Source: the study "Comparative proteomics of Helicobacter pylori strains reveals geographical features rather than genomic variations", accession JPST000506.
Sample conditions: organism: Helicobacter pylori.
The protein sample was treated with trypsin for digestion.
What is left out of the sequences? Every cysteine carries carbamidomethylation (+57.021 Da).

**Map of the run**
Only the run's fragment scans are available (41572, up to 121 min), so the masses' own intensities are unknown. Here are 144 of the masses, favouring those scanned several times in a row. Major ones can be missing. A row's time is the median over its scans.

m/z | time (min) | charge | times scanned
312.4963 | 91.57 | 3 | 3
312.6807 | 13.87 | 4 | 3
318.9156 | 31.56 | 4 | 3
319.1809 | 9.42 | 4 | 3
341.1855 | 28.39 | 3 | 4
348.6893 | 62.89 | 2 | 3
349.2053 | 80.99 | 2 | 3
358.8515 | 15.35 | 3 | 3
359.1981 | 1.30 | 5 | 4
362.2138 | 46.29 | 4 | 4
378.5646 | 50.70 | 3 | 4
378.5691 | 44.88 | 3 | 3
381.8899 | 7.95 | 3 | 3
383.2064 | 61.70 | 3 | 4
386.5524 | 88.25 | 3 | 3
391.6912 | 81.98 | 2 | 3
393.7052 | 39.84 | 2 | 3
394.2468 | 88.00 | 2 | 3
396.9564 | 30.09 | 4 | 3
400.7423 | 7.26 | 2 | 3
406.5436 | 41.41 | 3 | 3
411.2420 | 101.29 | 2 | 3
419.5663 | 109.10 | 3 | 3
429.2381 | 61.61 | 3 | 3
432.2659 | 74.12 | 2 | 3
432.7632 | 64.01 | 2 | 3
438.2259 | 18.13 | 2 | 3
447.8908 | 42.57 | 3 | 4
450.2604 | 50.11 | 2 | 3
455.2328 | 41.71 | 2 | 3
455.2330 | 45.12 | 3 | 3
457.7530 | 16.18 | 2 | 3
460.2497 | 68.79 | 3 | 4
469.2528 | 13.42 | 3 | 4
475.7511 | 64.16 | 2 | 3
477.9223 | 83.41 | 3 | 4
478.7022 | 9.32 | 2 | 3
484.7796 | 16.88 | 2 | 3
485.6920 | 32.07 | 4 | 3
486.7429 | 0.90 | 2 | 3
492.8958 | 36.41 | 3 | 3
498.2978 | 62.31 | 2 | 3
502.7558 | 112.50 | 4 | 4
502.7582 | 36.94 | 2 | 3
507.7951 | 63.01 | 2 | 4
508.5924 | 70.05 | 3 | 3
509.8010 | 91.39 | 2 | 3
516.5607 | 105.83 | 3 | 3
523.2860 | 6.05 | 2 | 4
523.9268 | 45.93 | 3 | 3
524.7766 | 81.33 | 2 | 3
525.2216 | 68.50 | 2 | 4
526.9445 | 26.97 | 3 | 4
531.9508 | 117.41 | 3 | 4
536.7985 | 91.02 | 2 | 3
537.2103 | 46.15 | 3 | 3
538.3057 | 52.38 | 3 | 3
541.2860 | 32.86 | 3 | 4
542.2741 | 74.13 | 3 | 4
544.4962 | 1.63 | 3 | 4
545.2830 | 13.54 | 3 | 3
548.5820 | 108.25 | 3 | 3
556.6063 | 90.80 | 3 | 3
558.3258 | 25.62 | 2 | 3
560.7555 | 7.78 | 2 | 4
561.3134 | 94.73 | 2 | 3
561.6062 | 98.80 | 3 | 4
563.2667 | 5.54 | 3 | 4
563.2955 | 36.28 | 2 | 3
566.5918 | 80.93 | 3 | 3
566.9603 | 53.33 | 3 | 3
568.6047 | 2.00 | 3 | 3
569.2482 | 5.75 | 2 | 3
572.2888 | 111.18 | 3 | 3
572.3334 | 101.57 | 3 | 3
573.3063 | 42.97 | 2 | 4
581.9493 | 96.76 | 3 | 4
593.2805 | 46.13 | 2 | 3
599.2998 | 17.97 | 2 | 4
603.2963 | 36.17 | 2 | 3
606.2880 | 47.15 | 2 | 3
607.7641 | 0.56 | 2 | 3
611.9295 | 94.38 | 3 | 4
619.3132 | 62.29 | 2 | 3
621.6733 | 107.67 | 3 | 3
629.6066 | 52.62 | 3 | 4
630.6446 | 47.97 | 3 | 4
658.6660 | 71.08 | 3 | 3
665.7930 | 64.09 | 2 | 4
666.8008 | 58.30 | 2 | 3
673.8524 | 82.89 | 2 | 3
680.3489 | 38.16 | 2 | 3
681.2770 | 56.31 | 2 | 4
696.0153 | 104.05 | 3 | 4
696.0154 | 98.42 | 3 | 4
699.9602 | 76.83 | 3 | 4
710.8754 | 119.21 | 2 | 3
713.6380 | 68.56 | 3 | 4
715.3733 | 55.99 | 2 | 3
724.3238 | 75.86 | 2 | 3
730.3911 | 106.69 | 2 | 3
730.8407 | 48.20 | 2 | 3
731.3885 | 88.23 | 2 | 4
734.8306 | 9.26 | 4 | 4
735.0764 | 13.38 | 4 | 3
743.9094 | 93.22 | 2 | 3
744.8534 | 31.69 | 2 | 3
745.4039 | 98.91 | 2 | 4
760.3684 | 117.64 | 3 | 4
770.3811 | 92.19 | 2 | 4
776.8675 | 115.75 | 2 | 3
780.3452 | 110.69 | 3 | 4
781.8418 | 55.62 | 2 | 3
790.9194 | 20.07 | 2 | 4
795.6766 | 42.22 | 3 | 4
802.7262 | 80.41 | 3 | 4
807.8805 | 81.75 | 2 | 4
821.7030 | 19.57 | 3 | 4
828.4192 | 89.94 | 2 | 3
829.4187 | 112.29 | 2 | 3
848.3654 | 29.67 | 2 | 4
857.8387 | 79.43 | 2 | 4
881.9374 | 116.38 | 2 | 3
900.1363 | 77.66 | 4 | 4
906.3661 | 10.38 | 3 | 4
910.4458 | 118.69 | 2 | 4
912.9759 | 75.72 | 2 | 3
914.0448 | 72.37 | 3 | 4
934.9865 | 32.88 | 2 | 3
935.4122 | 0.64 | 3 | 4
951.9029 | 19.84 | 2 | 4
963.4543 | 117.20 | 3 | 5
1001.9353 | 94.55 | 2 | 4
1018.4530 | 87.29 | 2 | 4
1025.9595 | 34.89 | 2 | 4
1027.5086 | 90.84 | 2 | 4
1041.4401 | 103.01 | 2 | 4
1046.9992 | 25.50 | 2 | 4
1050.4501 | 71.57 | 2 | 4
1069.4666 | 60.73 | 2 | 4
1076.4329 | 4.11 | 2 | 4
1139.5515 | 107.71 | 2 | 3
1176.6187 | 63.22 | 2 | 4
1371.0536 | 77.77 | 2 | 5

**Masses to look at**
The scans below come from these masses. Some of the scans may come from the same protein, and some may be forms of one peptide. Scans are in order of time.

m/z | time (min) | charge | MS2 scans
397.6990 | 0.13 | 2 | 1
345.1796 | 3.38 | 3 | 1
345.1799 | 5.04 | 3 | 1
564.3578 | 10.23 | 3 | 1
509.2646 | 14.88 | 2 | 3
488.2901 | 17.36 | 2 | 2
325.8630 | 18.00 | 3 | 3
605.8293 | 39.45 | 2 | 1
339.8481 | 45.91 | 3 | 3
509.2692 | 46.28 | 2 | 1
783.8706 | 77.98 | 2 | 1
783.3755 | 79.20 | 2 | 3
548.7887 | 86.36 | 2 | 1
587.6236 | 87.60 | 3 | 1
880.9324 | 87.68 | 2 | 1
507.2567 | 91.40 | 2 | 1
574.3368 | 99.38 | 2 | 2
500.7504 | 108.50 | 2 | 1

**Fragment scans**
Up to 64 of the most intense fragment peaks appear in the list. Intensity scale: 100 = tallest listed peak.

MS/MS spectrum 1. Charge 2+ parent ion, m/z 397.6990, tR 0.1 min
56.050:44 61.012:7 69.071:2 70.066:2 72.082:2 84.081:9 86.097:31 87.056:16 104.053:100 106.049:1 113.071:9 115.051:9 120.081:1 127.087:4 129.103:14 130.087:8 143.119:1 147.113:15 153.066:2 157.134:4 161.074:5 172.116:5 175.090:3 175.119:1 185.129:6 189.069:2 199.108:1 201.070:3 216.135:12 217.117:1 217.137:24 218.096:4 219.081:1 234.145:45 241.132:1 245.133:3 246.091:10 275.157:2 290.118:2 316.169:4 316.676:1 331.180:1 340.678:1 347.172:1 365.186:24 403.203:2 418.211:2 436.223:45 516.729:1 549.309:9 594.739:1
Assignment: GGMIAMSK - 0.99
Interpreted peaks:
ion	m/z
immonium M	104.05
y4	436.22
y2	234.15
immonium L/I	86.10
int. MI-CO	217.14
y3	365.19
a2	87.06
y1	147.11
y1-H2O	129.10
y2-H2O	216.14
b3	246.09
immonium K-NH3	84.08
b2	115.05
y5	549.31
y1-NH3	130.09
int. IA	185.13
int. GM-CO	161.07
a3	218.10
int. IA-CO	157.13
int. MIA	316.17
int. MI	245.13
int. MS-H2O	201.07
y5++	275.16
int. AMS	290.12
int. GM	189.07
int. IAMS	403.20
y4-H2O	418.21
y6++	340.68
y2-NH3	217.12
int. MS	219.08
y3-H2O	347.17

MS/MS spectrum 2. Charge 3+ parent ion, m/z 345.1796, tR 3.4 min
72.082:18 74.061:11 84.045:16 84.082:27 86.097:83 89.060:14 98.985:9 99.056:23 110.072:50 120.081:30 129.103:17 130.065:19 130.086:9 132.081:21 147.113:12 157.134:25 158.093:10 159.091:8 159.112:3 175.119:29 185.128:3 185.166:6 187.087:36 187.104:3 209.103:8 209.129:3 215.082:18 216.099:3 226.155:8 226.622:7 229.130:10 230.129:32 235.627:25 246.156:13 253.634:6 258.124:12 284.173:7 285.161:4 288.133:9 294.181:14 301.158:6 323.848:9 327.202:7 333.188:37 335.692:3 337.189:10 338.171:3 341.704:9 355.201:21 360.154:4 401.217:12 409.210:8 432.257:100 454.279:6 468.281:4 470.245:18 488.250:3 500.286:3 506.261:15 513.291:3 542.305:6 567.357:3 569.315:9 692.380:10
Assignment: M(+15.99)GFLVHSAR - 0.99
Interpreted peaks:
ion	m/z
immonium L/I	86.10
immonium H	110.07
y3	333.19
immonium F	120.08
y1	175.12
y4++	235.63
immonium V	72.08
y4	470.25
y2	246.16
b4-CH4SO	401.22
y2-NH3	229.13
y1-NH3	158.09
y6++	341.70
y5	569.32
prec-CH4SO+++	323.85
b3-CH4SO	288.13
y4-H2O++	226.62
y5++	285.16
b5-CH4SO	500.29

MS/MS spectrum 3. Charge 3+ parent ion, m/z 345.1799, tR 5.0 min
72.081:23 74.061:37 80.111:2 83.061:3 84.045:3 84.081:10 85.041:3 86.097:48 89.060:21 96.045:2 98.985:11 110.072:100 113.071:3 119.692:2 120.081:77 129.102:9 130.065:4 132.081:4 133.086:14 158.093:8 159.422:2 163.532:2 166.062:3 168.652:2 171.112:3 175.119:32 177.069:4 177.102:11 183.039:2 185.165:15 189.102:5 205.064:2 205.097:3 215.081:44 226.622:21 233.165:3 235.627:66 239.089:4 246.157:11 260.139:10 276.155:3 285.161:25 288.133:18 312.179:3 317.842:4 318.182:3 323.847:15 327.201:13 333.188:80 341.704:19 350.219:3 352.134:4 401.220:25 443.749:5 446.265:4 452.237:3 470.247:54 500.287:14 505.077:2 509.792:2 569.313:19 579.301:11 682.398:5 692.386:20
Same precursor as scan 2, but 2 min later. Shared peaks include that scan's y1, y2, y3, y4, y4++, y5, y5++ and y6++.
Assignment: M(+15.99)GFLVHSAR - 0.99
Interpreted peaks:
ion	m/z
immonium H	110.07
y3	333.19
immonium F	120.08
y4++	235.63
y4	470.25
immonium L/I	86.10
y1	175.12
y5++	285.16
b4-CH4SO	401.22
immonium V	72.08
y4-H2O++	226.62
y6++	341.70
y5	569.31
b3-CH4SO	288.13
prec-CH4SO+++	323.85
b5-CH4SO	500.29
y2	246.16
int. GF-CO	177.10
y1-NH3	158.09
y6	682.40
y8++	443.75
a2	177.07
b3	352.13
int. GFL	318.18
y4-H2O	452.24
y5-H2O++	276.16
int. GF	205.10
int. LVH	350.22
b2	205.06

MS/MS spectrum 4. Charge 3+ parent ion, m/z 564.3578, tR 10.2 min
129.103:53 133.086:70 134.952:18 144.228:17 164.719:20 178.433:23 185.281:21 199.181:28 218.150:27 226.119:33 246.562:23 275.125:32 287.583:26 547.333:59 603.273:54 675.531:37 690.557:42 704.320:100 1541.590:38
Assignment: no confident match

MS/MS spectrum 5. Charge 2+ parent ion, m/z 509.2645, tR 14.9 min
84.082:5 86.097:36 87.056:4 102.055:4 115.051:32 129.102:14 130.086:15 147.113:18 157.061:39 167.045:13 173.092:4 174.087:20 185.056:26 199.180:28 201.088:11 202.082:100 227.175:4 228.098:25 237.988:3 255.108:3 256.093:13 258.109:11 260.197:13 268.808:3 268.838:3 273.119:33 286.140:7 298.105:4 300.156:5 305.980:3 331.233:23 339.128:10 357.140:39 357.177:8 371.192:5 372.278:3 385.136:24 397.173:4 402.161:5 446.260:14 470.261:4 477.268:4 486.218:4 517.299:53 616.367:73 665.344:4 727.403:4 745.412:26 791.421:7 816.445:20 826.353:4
Assignment: SNAEVADALK - 0.99
Interpreted peaks:
ion	m/z
b2	202.08
y6	616.37
y5	517.30
immonium L/I	86.10
b3	273.12
y7	745.41
b2-NH3	185.06
b4-NH3	385.14
y3	331.23
y8	816.45
a2	174.09
y1	147.11
y1-NH3	130.09
y4	446.26
y1-H2O	129.10
y2	260.20
b3-NH3	256.09
int. ADA	258.11
int. AE	201.09
int. VADA	357.18
int. VAD	286.14
int. AEV	300.16
immonium K-NH3	84.08
b4	402.16
int. AEVA	371.19
int. AE-CO	173.09
immonium N	87.06
immonium E	102.06
y7-H2O	727.40
b3-H2O	255.11

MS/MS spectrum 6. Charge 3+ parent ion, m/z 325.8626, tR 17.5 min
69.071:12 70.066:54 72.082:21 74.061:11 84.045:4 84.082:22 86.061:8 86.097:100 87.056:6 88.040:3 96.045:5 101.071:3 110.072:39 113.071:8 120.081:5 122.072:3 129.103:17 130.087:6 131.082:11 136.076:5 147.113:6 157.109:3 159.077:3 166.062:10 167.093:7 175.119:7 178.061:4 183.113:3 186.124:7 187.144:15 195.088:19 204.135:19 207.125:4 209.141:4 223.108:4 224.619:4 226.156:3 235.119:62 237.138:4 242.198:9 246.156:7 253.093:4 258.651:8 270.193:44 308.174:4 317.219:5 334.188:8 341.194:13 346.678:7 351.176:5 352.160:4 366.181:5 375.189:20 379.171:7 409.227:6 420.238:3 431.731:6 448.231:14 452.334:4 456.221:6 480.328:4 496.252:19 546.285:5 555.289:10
Assignment: RIPISYAR - 0.98
Interpreted peaks:
ion	m/z
immonium L/I	86.10
immonium P	70.07
b2	270.19
y4	496.25
a2	242.20
y1	175.12
y2	246.16
immonium Y	136.08
a4	452.33
b4	480.33
y1-H2O	157.11

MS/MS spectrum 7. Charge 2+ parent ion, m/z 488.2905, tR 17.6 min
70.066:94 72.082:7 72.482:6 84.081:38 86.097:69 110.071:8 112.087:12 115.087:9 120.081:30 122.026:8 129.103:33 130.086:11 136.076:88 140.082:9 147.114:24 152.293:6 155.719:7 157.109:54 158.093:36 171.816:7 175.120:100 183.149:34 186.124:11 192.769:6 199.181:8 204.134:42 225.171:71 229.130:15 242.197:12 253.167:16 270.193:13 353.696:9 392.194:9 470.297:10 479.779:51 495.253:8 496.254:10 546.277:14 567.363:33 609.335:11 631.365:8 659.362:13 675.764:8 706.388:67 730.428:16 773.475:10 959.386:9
Same neutral mass as scan 6, in a different charge state and at about the same time. The peaks in common include scan 6's b2, y1 and y4.
Assignment: RIPISYAR - 0.99
Interpreted peaks:
ion	m/z
y1	175.12
immonium P	70.07
immonium Y	136.08
immonium L/I	86.10
y6	706.39
y1-H2O	157.11
prec-NH3++	479.78
y1-NH3	158.09
b5	567.36
b6	730.43
b2-NH3	253.17
y2-NH3	229.13
b2	270.19
immonium R-NH3	112.09
a2	242.20
y5	609.34
y4	496.25
y3-NH3	392.19
y6++	353.70

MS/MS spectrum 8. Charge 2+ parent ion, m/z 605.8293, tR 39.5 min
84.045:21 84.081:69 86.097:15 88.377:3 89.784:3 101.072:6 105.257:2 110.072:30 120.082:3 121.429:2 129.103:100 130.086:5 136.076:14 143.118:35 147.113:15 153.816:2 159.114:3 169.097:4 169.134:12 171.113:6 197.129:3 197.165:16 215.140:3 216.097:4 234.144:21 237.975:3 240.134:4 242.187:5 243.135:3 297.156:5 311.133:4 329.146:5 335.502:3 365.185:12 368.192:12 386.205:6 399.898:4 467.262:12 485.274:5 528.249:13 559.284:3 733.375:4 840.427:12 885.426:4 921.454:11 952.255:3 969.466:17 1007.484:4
Assignment: KIEAQIYMSK - 0.99
Interpreted peaks:
ion	m/z
y1-H2O	129.10
immonium K-NH3	84.08
immonium E-H2O	84.05
y2	234.14
y8	969.47
y1	147.11
immonium L/I	86.10
immonium Y	136.08
y4	528.25
y7	840.43
y3	365.19
immonium Q	101.07
y1-NH3	130.09
b2	242.19
int. EAQ	329.15
int. EAQ-H2O	311.13

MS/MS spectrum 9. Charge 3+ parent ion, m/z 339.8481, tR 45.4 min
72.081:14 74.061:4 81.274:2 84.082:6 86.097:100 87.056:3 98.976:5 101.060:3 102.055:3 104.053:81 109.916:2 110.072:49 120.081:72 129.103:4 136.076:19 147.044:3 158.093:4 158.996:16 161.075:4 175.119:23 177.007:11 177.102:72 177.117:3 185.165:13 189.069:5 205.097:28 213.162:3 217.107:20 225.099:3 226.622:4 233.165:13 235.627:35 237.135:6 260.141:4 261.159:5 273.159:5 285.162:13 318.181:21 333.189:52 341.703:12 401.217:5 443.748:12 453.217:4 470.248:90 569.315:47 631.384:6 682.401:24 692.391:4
Relative to scan 2, the neutral mass is about 15.99 Da lighter. The peaks in common include that scan's y1, y3, y4, y4++, y5, y5++ and y6++.
Assignment: MGFLVHSAR - 0.99
Interpreted peaks:
ion	m/z
immonium L/I	86.10
y4	470.25
immonium M	104.05
immonium F	120.08
int. GF-CO	177.10
y3	333.19
immonium H	110.07
y5	569.32
y4++	235.63
int. GF	205.10
y6	682.40
y1	175.12
int. GFL	318.18
immonium V	72.08
y5++	285.16
int. FL-CO	233.17
int. LV-CO	185.17
y6++	341.70
y8++	443.75
int. VH	237.14
b2	189.07
int. FL	261.16
y4-H2O++	226.62
y4-NH3	453.22
y1-NH3	158.09
a2	161.08
int. HS	225.10
int. LV	213.16

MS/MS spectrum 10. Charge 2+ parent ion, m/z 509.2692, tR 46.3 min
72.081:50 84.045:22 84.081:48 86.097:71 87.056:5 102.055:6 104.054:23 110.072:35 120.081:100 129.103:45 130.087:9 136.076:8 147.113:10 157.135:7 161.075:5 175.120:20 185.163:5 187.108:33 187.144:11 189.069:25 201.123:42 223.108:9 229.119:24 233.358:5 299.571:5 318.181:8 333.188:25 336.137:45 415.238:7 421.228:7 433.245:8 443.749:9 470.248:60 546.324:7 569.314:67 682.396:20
The same neutral mass as scan 9, in a different charge state. Shared peaks include that scan's b2, y1, y3, y4, y5, y6 and y8++.
Assignment: MGFLVHSAR - 0.99
Interpreted peaks:
ion	m/z
immonium F	120.08
immonium L/I	86.10
y5	569.31
y4	470.25
immonium V	72.08
b3	336.14
immonium H	110.07
y3	333.19
b2	189.07
immonium M	104.05
y6	682.40
y1	175.12
y8++	443.75
int. GFL	318.18
y7++	415.24
a2	161.08

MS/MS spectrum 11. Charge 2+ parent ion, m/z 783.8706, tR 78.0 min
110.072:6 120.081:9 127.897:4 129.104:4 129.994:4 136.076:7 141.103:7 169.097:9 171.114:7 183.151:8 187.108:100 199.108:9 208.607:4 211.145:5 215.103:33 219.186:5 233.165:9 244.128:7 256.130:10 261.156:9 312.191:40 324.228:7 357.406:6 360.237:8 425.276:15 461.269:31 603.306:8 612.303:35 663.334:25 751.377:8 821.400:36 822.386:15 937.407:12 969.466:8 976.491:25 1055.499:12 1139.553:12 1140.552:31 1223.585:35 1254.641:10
Assignment: DVEPASFSASN(+0.98)SINK - 0.98
Interpreted peaks:
ion	m/z
a2	187.11
y8	821.40
y12	1223.59
y12++	612.30
b2	215.10
y4	461.27
y6	663.33
y10	1055.50
int. PAS	256.13
int. PA	169.10
immonium F	120.08
y2	261.16
int. PA-CO	141.10
y2-NH3	244.13
y1-H2O	129.10

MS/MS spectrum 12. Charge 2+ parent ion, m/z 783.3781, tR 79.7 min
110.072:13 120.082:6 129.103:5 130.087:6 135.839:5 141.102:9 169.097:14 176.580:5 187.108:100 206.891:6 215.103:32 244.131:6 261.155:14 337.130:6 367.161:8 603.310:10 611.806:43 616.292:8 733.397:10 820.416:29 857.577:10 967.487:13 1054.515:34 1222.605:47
Against scan 11, the neutral mass is about 0.98 Da lighter. The peaks in common include that scan's b2 and y2. Moved by the same mass, divided by the ion's charge: scan 11's y8 to 820.42, y10 to 1054.52, y12 to 1222.61, y12++ to 611.81.
Assignment: DVEPASFSASNSINK - 0.99
Interpreted peaks:
ion	m/z
a2	187.11
y12	1222.61
y12++	611.81
y10	1054.52
b2	215.10
y8	820.42
y2	261.16
int. PA	169.10
y9	967.49
int. PA-CO	141.10
immonium F	120.08
y2-NH3	244.13
y1-NH3	130.09
y1-H2O	129.10

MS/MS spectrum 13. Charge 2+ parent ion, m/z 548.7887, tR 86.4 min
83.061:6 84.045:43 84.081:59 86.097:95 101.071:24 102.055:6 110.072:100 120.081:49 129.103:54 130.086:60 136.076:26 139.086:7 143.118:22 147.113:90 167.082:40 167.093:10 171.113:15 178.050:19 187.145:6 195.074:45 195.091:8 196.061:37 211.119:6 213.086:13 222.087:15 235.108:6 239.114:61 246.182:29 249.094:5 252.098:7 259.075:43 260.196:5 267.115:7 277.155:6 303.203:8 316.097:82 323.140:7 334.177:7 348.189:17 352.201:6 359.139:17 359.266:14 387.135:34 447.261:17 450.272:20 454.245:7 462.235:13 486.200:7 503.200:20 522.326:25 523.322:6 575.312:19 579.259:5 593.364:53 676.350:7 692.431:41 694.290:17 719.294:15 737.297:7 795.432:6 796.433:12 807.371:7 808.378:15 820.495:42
Assignment: EM(+15.99)GAVAYLVK - 0.99
Interpreted peaks:
ion	m/z
immonium L/I	86.10
y1	147.11
b3-H2O	316.10
y1-NH3	130.09
immonium K-NH3	84.08
y1-H2O	129.10
y5	593.36
immonium E-H2O	84.05
b2-H2O	259.08
y8	820.50
y6	692.43
b4-H2O	387.14
y2	246.18
immonium Y	136.08
y4	522.33
int. AV-CO	143.12
int. AYL	348.19
int. VAYL	447.26
int. AV	171.11
y3	359.27
b2-CH4SO	213.09
int. VAY	334.18
b5-H2O	486.20
a1	102.06
int. YL	277.16
int. AY	235.11
a2	249.09
Apparently also in the isolation window: RACDFSVLDSDETK (3+, m/z 548.25): b4 503.20, y5 579.26, y6 694.29, y7 807.37

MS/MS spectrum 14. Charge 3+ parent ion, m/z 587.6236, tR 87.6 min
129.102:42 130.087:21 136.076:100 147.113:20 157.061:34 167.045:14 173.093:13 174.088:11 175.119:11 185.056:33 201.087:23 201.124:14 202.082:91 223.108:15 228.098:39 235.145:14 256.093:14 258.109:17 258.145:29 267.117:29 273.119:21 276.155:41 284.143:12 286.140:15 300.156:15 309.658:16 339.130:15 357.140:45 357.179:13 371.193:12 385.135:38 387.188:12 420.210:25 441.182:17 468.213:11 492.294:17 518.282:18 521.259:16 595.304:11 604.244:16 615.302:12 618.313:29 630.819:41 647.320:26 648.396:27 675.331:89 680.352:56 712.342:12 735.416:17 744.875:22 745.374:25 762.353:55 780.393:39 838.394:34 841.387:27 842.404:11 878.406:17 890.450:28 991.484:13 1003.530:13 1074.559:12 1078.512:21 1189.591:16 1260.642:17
Compared with scan 5, this peptide measures about 743.33 Da heavier. The peaks in common include scan 5's b2, b3 and y1. Moved by the same mass: scan 5's y2 to 1003.53 (y8 here), y3 to 1074.56 (y9 here), y4 to 1189.59 (y10 here), y5 to 1260.64 (y11 here).
Assignment: SNAEVADALKN(+0.98)ELEEK - 0.99
Interpreted peaks:
ion	m/z
b2	202.08
y12++	680.35
y6	762.35
y1-H2O	129.10
y2	276.16
y11++	630.82
y14++	780.39
b4-NH3	385.14
b2-NH3	185.06
y2-H2O	258.15
y7	890.45
y5	647.32
y13++ iso1	745.37
int. AE	201.09
y13++	744.88
b3	273.12
y1-NH3	130.09
y1	147.11
y4	518.28
int. ADA	258.11
y11	1260.64
y10	1189.59
int. AEV	300.16
int. VAD	286.14
b3-NH3	256.09
int. VADA	357.18
int. AE-CO	173.09
y8	1003.53
y9	1074.56
int. AEVA	371.19
y3-H2O	387.19
y10++	595.30
a2	174.09

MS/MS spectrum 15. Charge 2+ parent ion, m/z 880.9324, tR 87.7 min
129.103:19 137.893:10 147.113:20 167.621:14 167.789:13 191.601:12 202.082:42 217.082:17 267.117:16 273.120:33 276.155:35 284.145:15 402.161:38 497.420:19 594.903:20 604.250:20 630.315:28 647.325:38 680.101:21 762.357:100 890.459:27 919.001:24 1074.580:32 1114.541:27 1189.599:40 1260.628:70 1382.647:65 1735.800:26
Same neutral mass as scan 14, at another charge and at about the same time. Recurring here: that scan's y1, y2, y5, y6, y7, y9, y10 and y11.
Assignment: SNAEVADALKN(+0.98)ELEEK - 0.99
Interpreted peaks:
ion	m/z
y6	762.36
y11	1260.63
b2	202.08
y10	1189.60
b4	402.16
y5	647.33
y2	276.16
b3	273.12
y9	1074.58
b11	1114.54
y7	890.46
y1	147.11
y1-H2O	129.10

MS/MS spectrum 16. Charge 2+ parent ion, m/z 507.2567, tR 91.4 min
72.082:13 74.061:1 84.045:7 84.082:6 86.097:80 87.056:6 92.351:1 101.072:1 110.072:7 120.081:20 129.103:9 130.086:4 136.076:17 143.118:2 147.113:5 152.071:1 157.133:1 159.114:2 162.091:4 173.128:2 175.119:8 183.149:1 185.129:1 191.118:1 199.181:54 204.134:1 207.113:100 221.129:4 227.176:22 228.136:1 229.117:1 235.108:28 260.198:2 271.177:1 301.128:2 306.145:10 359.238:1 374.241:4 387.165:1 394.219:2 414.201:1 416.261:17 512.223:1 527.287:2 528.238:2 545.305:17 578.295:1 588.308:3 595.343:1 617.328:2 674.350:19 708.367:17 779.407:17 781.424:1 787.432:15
Assignment: SFAYEGALR - 0.99
Interpreted peaks:
ion	m/z
a2	207.11
immonium L/I	86.10
b2	235.11
immonium F	120.08
y4	416.26
y5	545.31
y6	708.37
immonium Y	136.08
y7	779.41
b3	306.15
y1	175.12
immonium E-H2O	84.05
y2-NH3	271.18
int. AL	185.13
int. AL-CO	157.13
y3	359.24

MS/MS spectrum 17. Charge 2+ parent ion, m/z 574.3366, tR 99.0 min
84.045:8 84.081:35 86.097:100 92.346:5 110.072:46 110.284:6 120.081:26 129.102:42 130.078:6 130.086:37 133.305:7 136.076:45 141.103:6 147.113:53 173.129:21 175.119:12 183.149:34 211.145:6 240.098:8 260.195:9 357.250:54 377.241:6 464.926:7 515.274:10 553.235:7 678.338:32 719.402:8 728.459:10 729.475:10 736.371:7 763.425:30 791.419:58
Assignment: RIMNYIPIK - 0.98
Interpreted peaks:
ion	m/z
immonium L/I	86.10
b6	791.42
y3	357.25
y1	147.11
immonium Y	136.08
y1-H2O	129.10
y1-NH3	130.09
immonium K-NH3	84.08
int. IP-CO	183.15
b5	678.34
a6	763.43
b4	515.27
y2	260.20
int. IP	211.15

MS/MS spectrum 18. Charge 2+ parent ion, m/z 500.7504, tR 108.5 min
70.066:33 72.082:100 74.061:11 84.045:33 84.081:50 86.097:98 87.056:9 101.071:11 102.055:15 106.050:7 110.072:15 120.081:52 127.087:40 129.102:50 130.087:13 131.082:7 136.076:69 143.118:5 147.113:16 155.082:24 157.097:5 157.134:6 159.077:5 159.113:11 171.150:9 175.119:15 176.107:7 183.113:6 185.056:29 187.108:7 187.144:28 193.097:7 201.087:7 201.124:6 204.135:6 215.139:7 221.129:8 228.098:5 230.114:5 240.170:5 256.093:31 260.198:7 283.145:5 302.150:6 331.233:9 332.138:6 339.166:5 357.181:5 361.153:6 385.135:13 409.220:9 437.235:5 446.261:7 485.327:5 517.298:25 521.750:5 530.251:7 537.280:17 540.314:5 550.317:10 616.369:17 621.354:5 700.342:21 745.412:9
Compared with scan 5, this peptide measures about 17.03 Da lighter. Recurring here: scan 5's y1, y2, y3, y4, y5, y6 and y7. Moved by the same mass: that scan's b2 to 185.06, b3 to 256.09, b4 to 385.14.
Assignment: SN(-17.03)AEVADALK - 0.75; else another sequence or form - 0.25
Interpreted peaks:
ion	m/z
immonium V	72.08
immonium L/I	86.10
y1-H2O	129.10
immonium K-NH3	84.08
immonium E-H2O	84.05
b3	256.09
b2	185.06
y5	517.30
y6	616.37
y1	147.11
immonium E	102.06
b4	385.14
y1-NH3	130.09
y3	331.23
y7	745.41
y2	260.20
y4	446.26
a3	228.10

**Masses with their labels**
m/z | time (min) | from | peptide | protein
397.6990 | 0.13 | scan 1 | GGMIAMSK | 3-oxoacyl-[acyl-carrier-protein] reductase (A0AB73QD14)
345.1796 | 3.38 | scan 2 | M(+15.99)GFLVHSAR | cheV3
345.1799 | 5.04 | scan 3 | M(+15.99)GFLVHSAR | cheV3
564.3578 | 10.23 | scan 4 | unknown | -
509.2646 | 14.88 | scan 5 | SNAEVADALK | 3-oxoacyl-[acyl-carrier-protein] reductase (A0AB73QD14)
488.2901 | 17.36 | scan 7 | RIPISYAR | secY
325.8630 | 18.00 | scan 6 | RIPISYAR | secY
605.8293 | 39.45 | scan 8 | KIEAQIYMSK | secY
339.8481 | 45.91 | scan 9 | MGFLVHSAR | cheV3
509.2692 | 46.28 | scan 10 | MGFLVHSAR | cheV3
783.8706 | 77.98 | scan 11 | DVEPASFSASN(+0.98)SINK | cheV3
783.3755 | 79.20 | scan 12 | DVEPASFSASNSINK | cheV3
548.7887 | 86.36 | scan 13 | EM(+15.99)GAVAYLVK | cheV3
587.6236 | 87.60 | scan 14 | SNAEVADALKN(+0.98)ELEEK | 3-oxoacyl-[acyl-carrier-protein] reductase (A0AB73QD14)
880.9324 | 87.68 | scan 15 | SNAEVADALKN(+0.98)ELEEK | 3-oxoacyl-[acyl-carrier-protein] reductase (A0AB73QD14)
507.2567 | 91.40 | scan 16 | SFAYEGALR | 3-oxoacyl-[acyl-carrier-protein] reductase (A0AB73QD14)
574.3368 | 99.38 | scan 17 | RIMNYIPIK | secY
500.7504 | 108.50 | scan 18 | SN(-17.03)AEVADALK (uncertain) | 3-oxoacyl-[acyl-carrier-protein] reductase (A0AB73QD14), if the peptide is right

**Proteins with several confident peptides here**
- Scans 1, 5, 14, 15 and 16: 4 peptides of 3-oxoacyl-[acyl-carrier-protein] reductase (BB451_05060, A0AB73QD14). These scans cover residues 38-53 and 160-176 of its 247 residues. Scan 18 may belong here too.
- Scans 2, 3, 9, 10, 11, 12 and 13: 3 peptides of Chemotaxis protein CheV3 (cheV3, O25154). These scans cover residues 104-112, 121-135 and 284-293 of its 311 residues.
- Scans 6, 7, 8 and 17: 3 peptides of Protein translocase subunit SecY (secY, O25879). These scans cover residues 229-236, 246-254 and 402-411 of its 420 residues.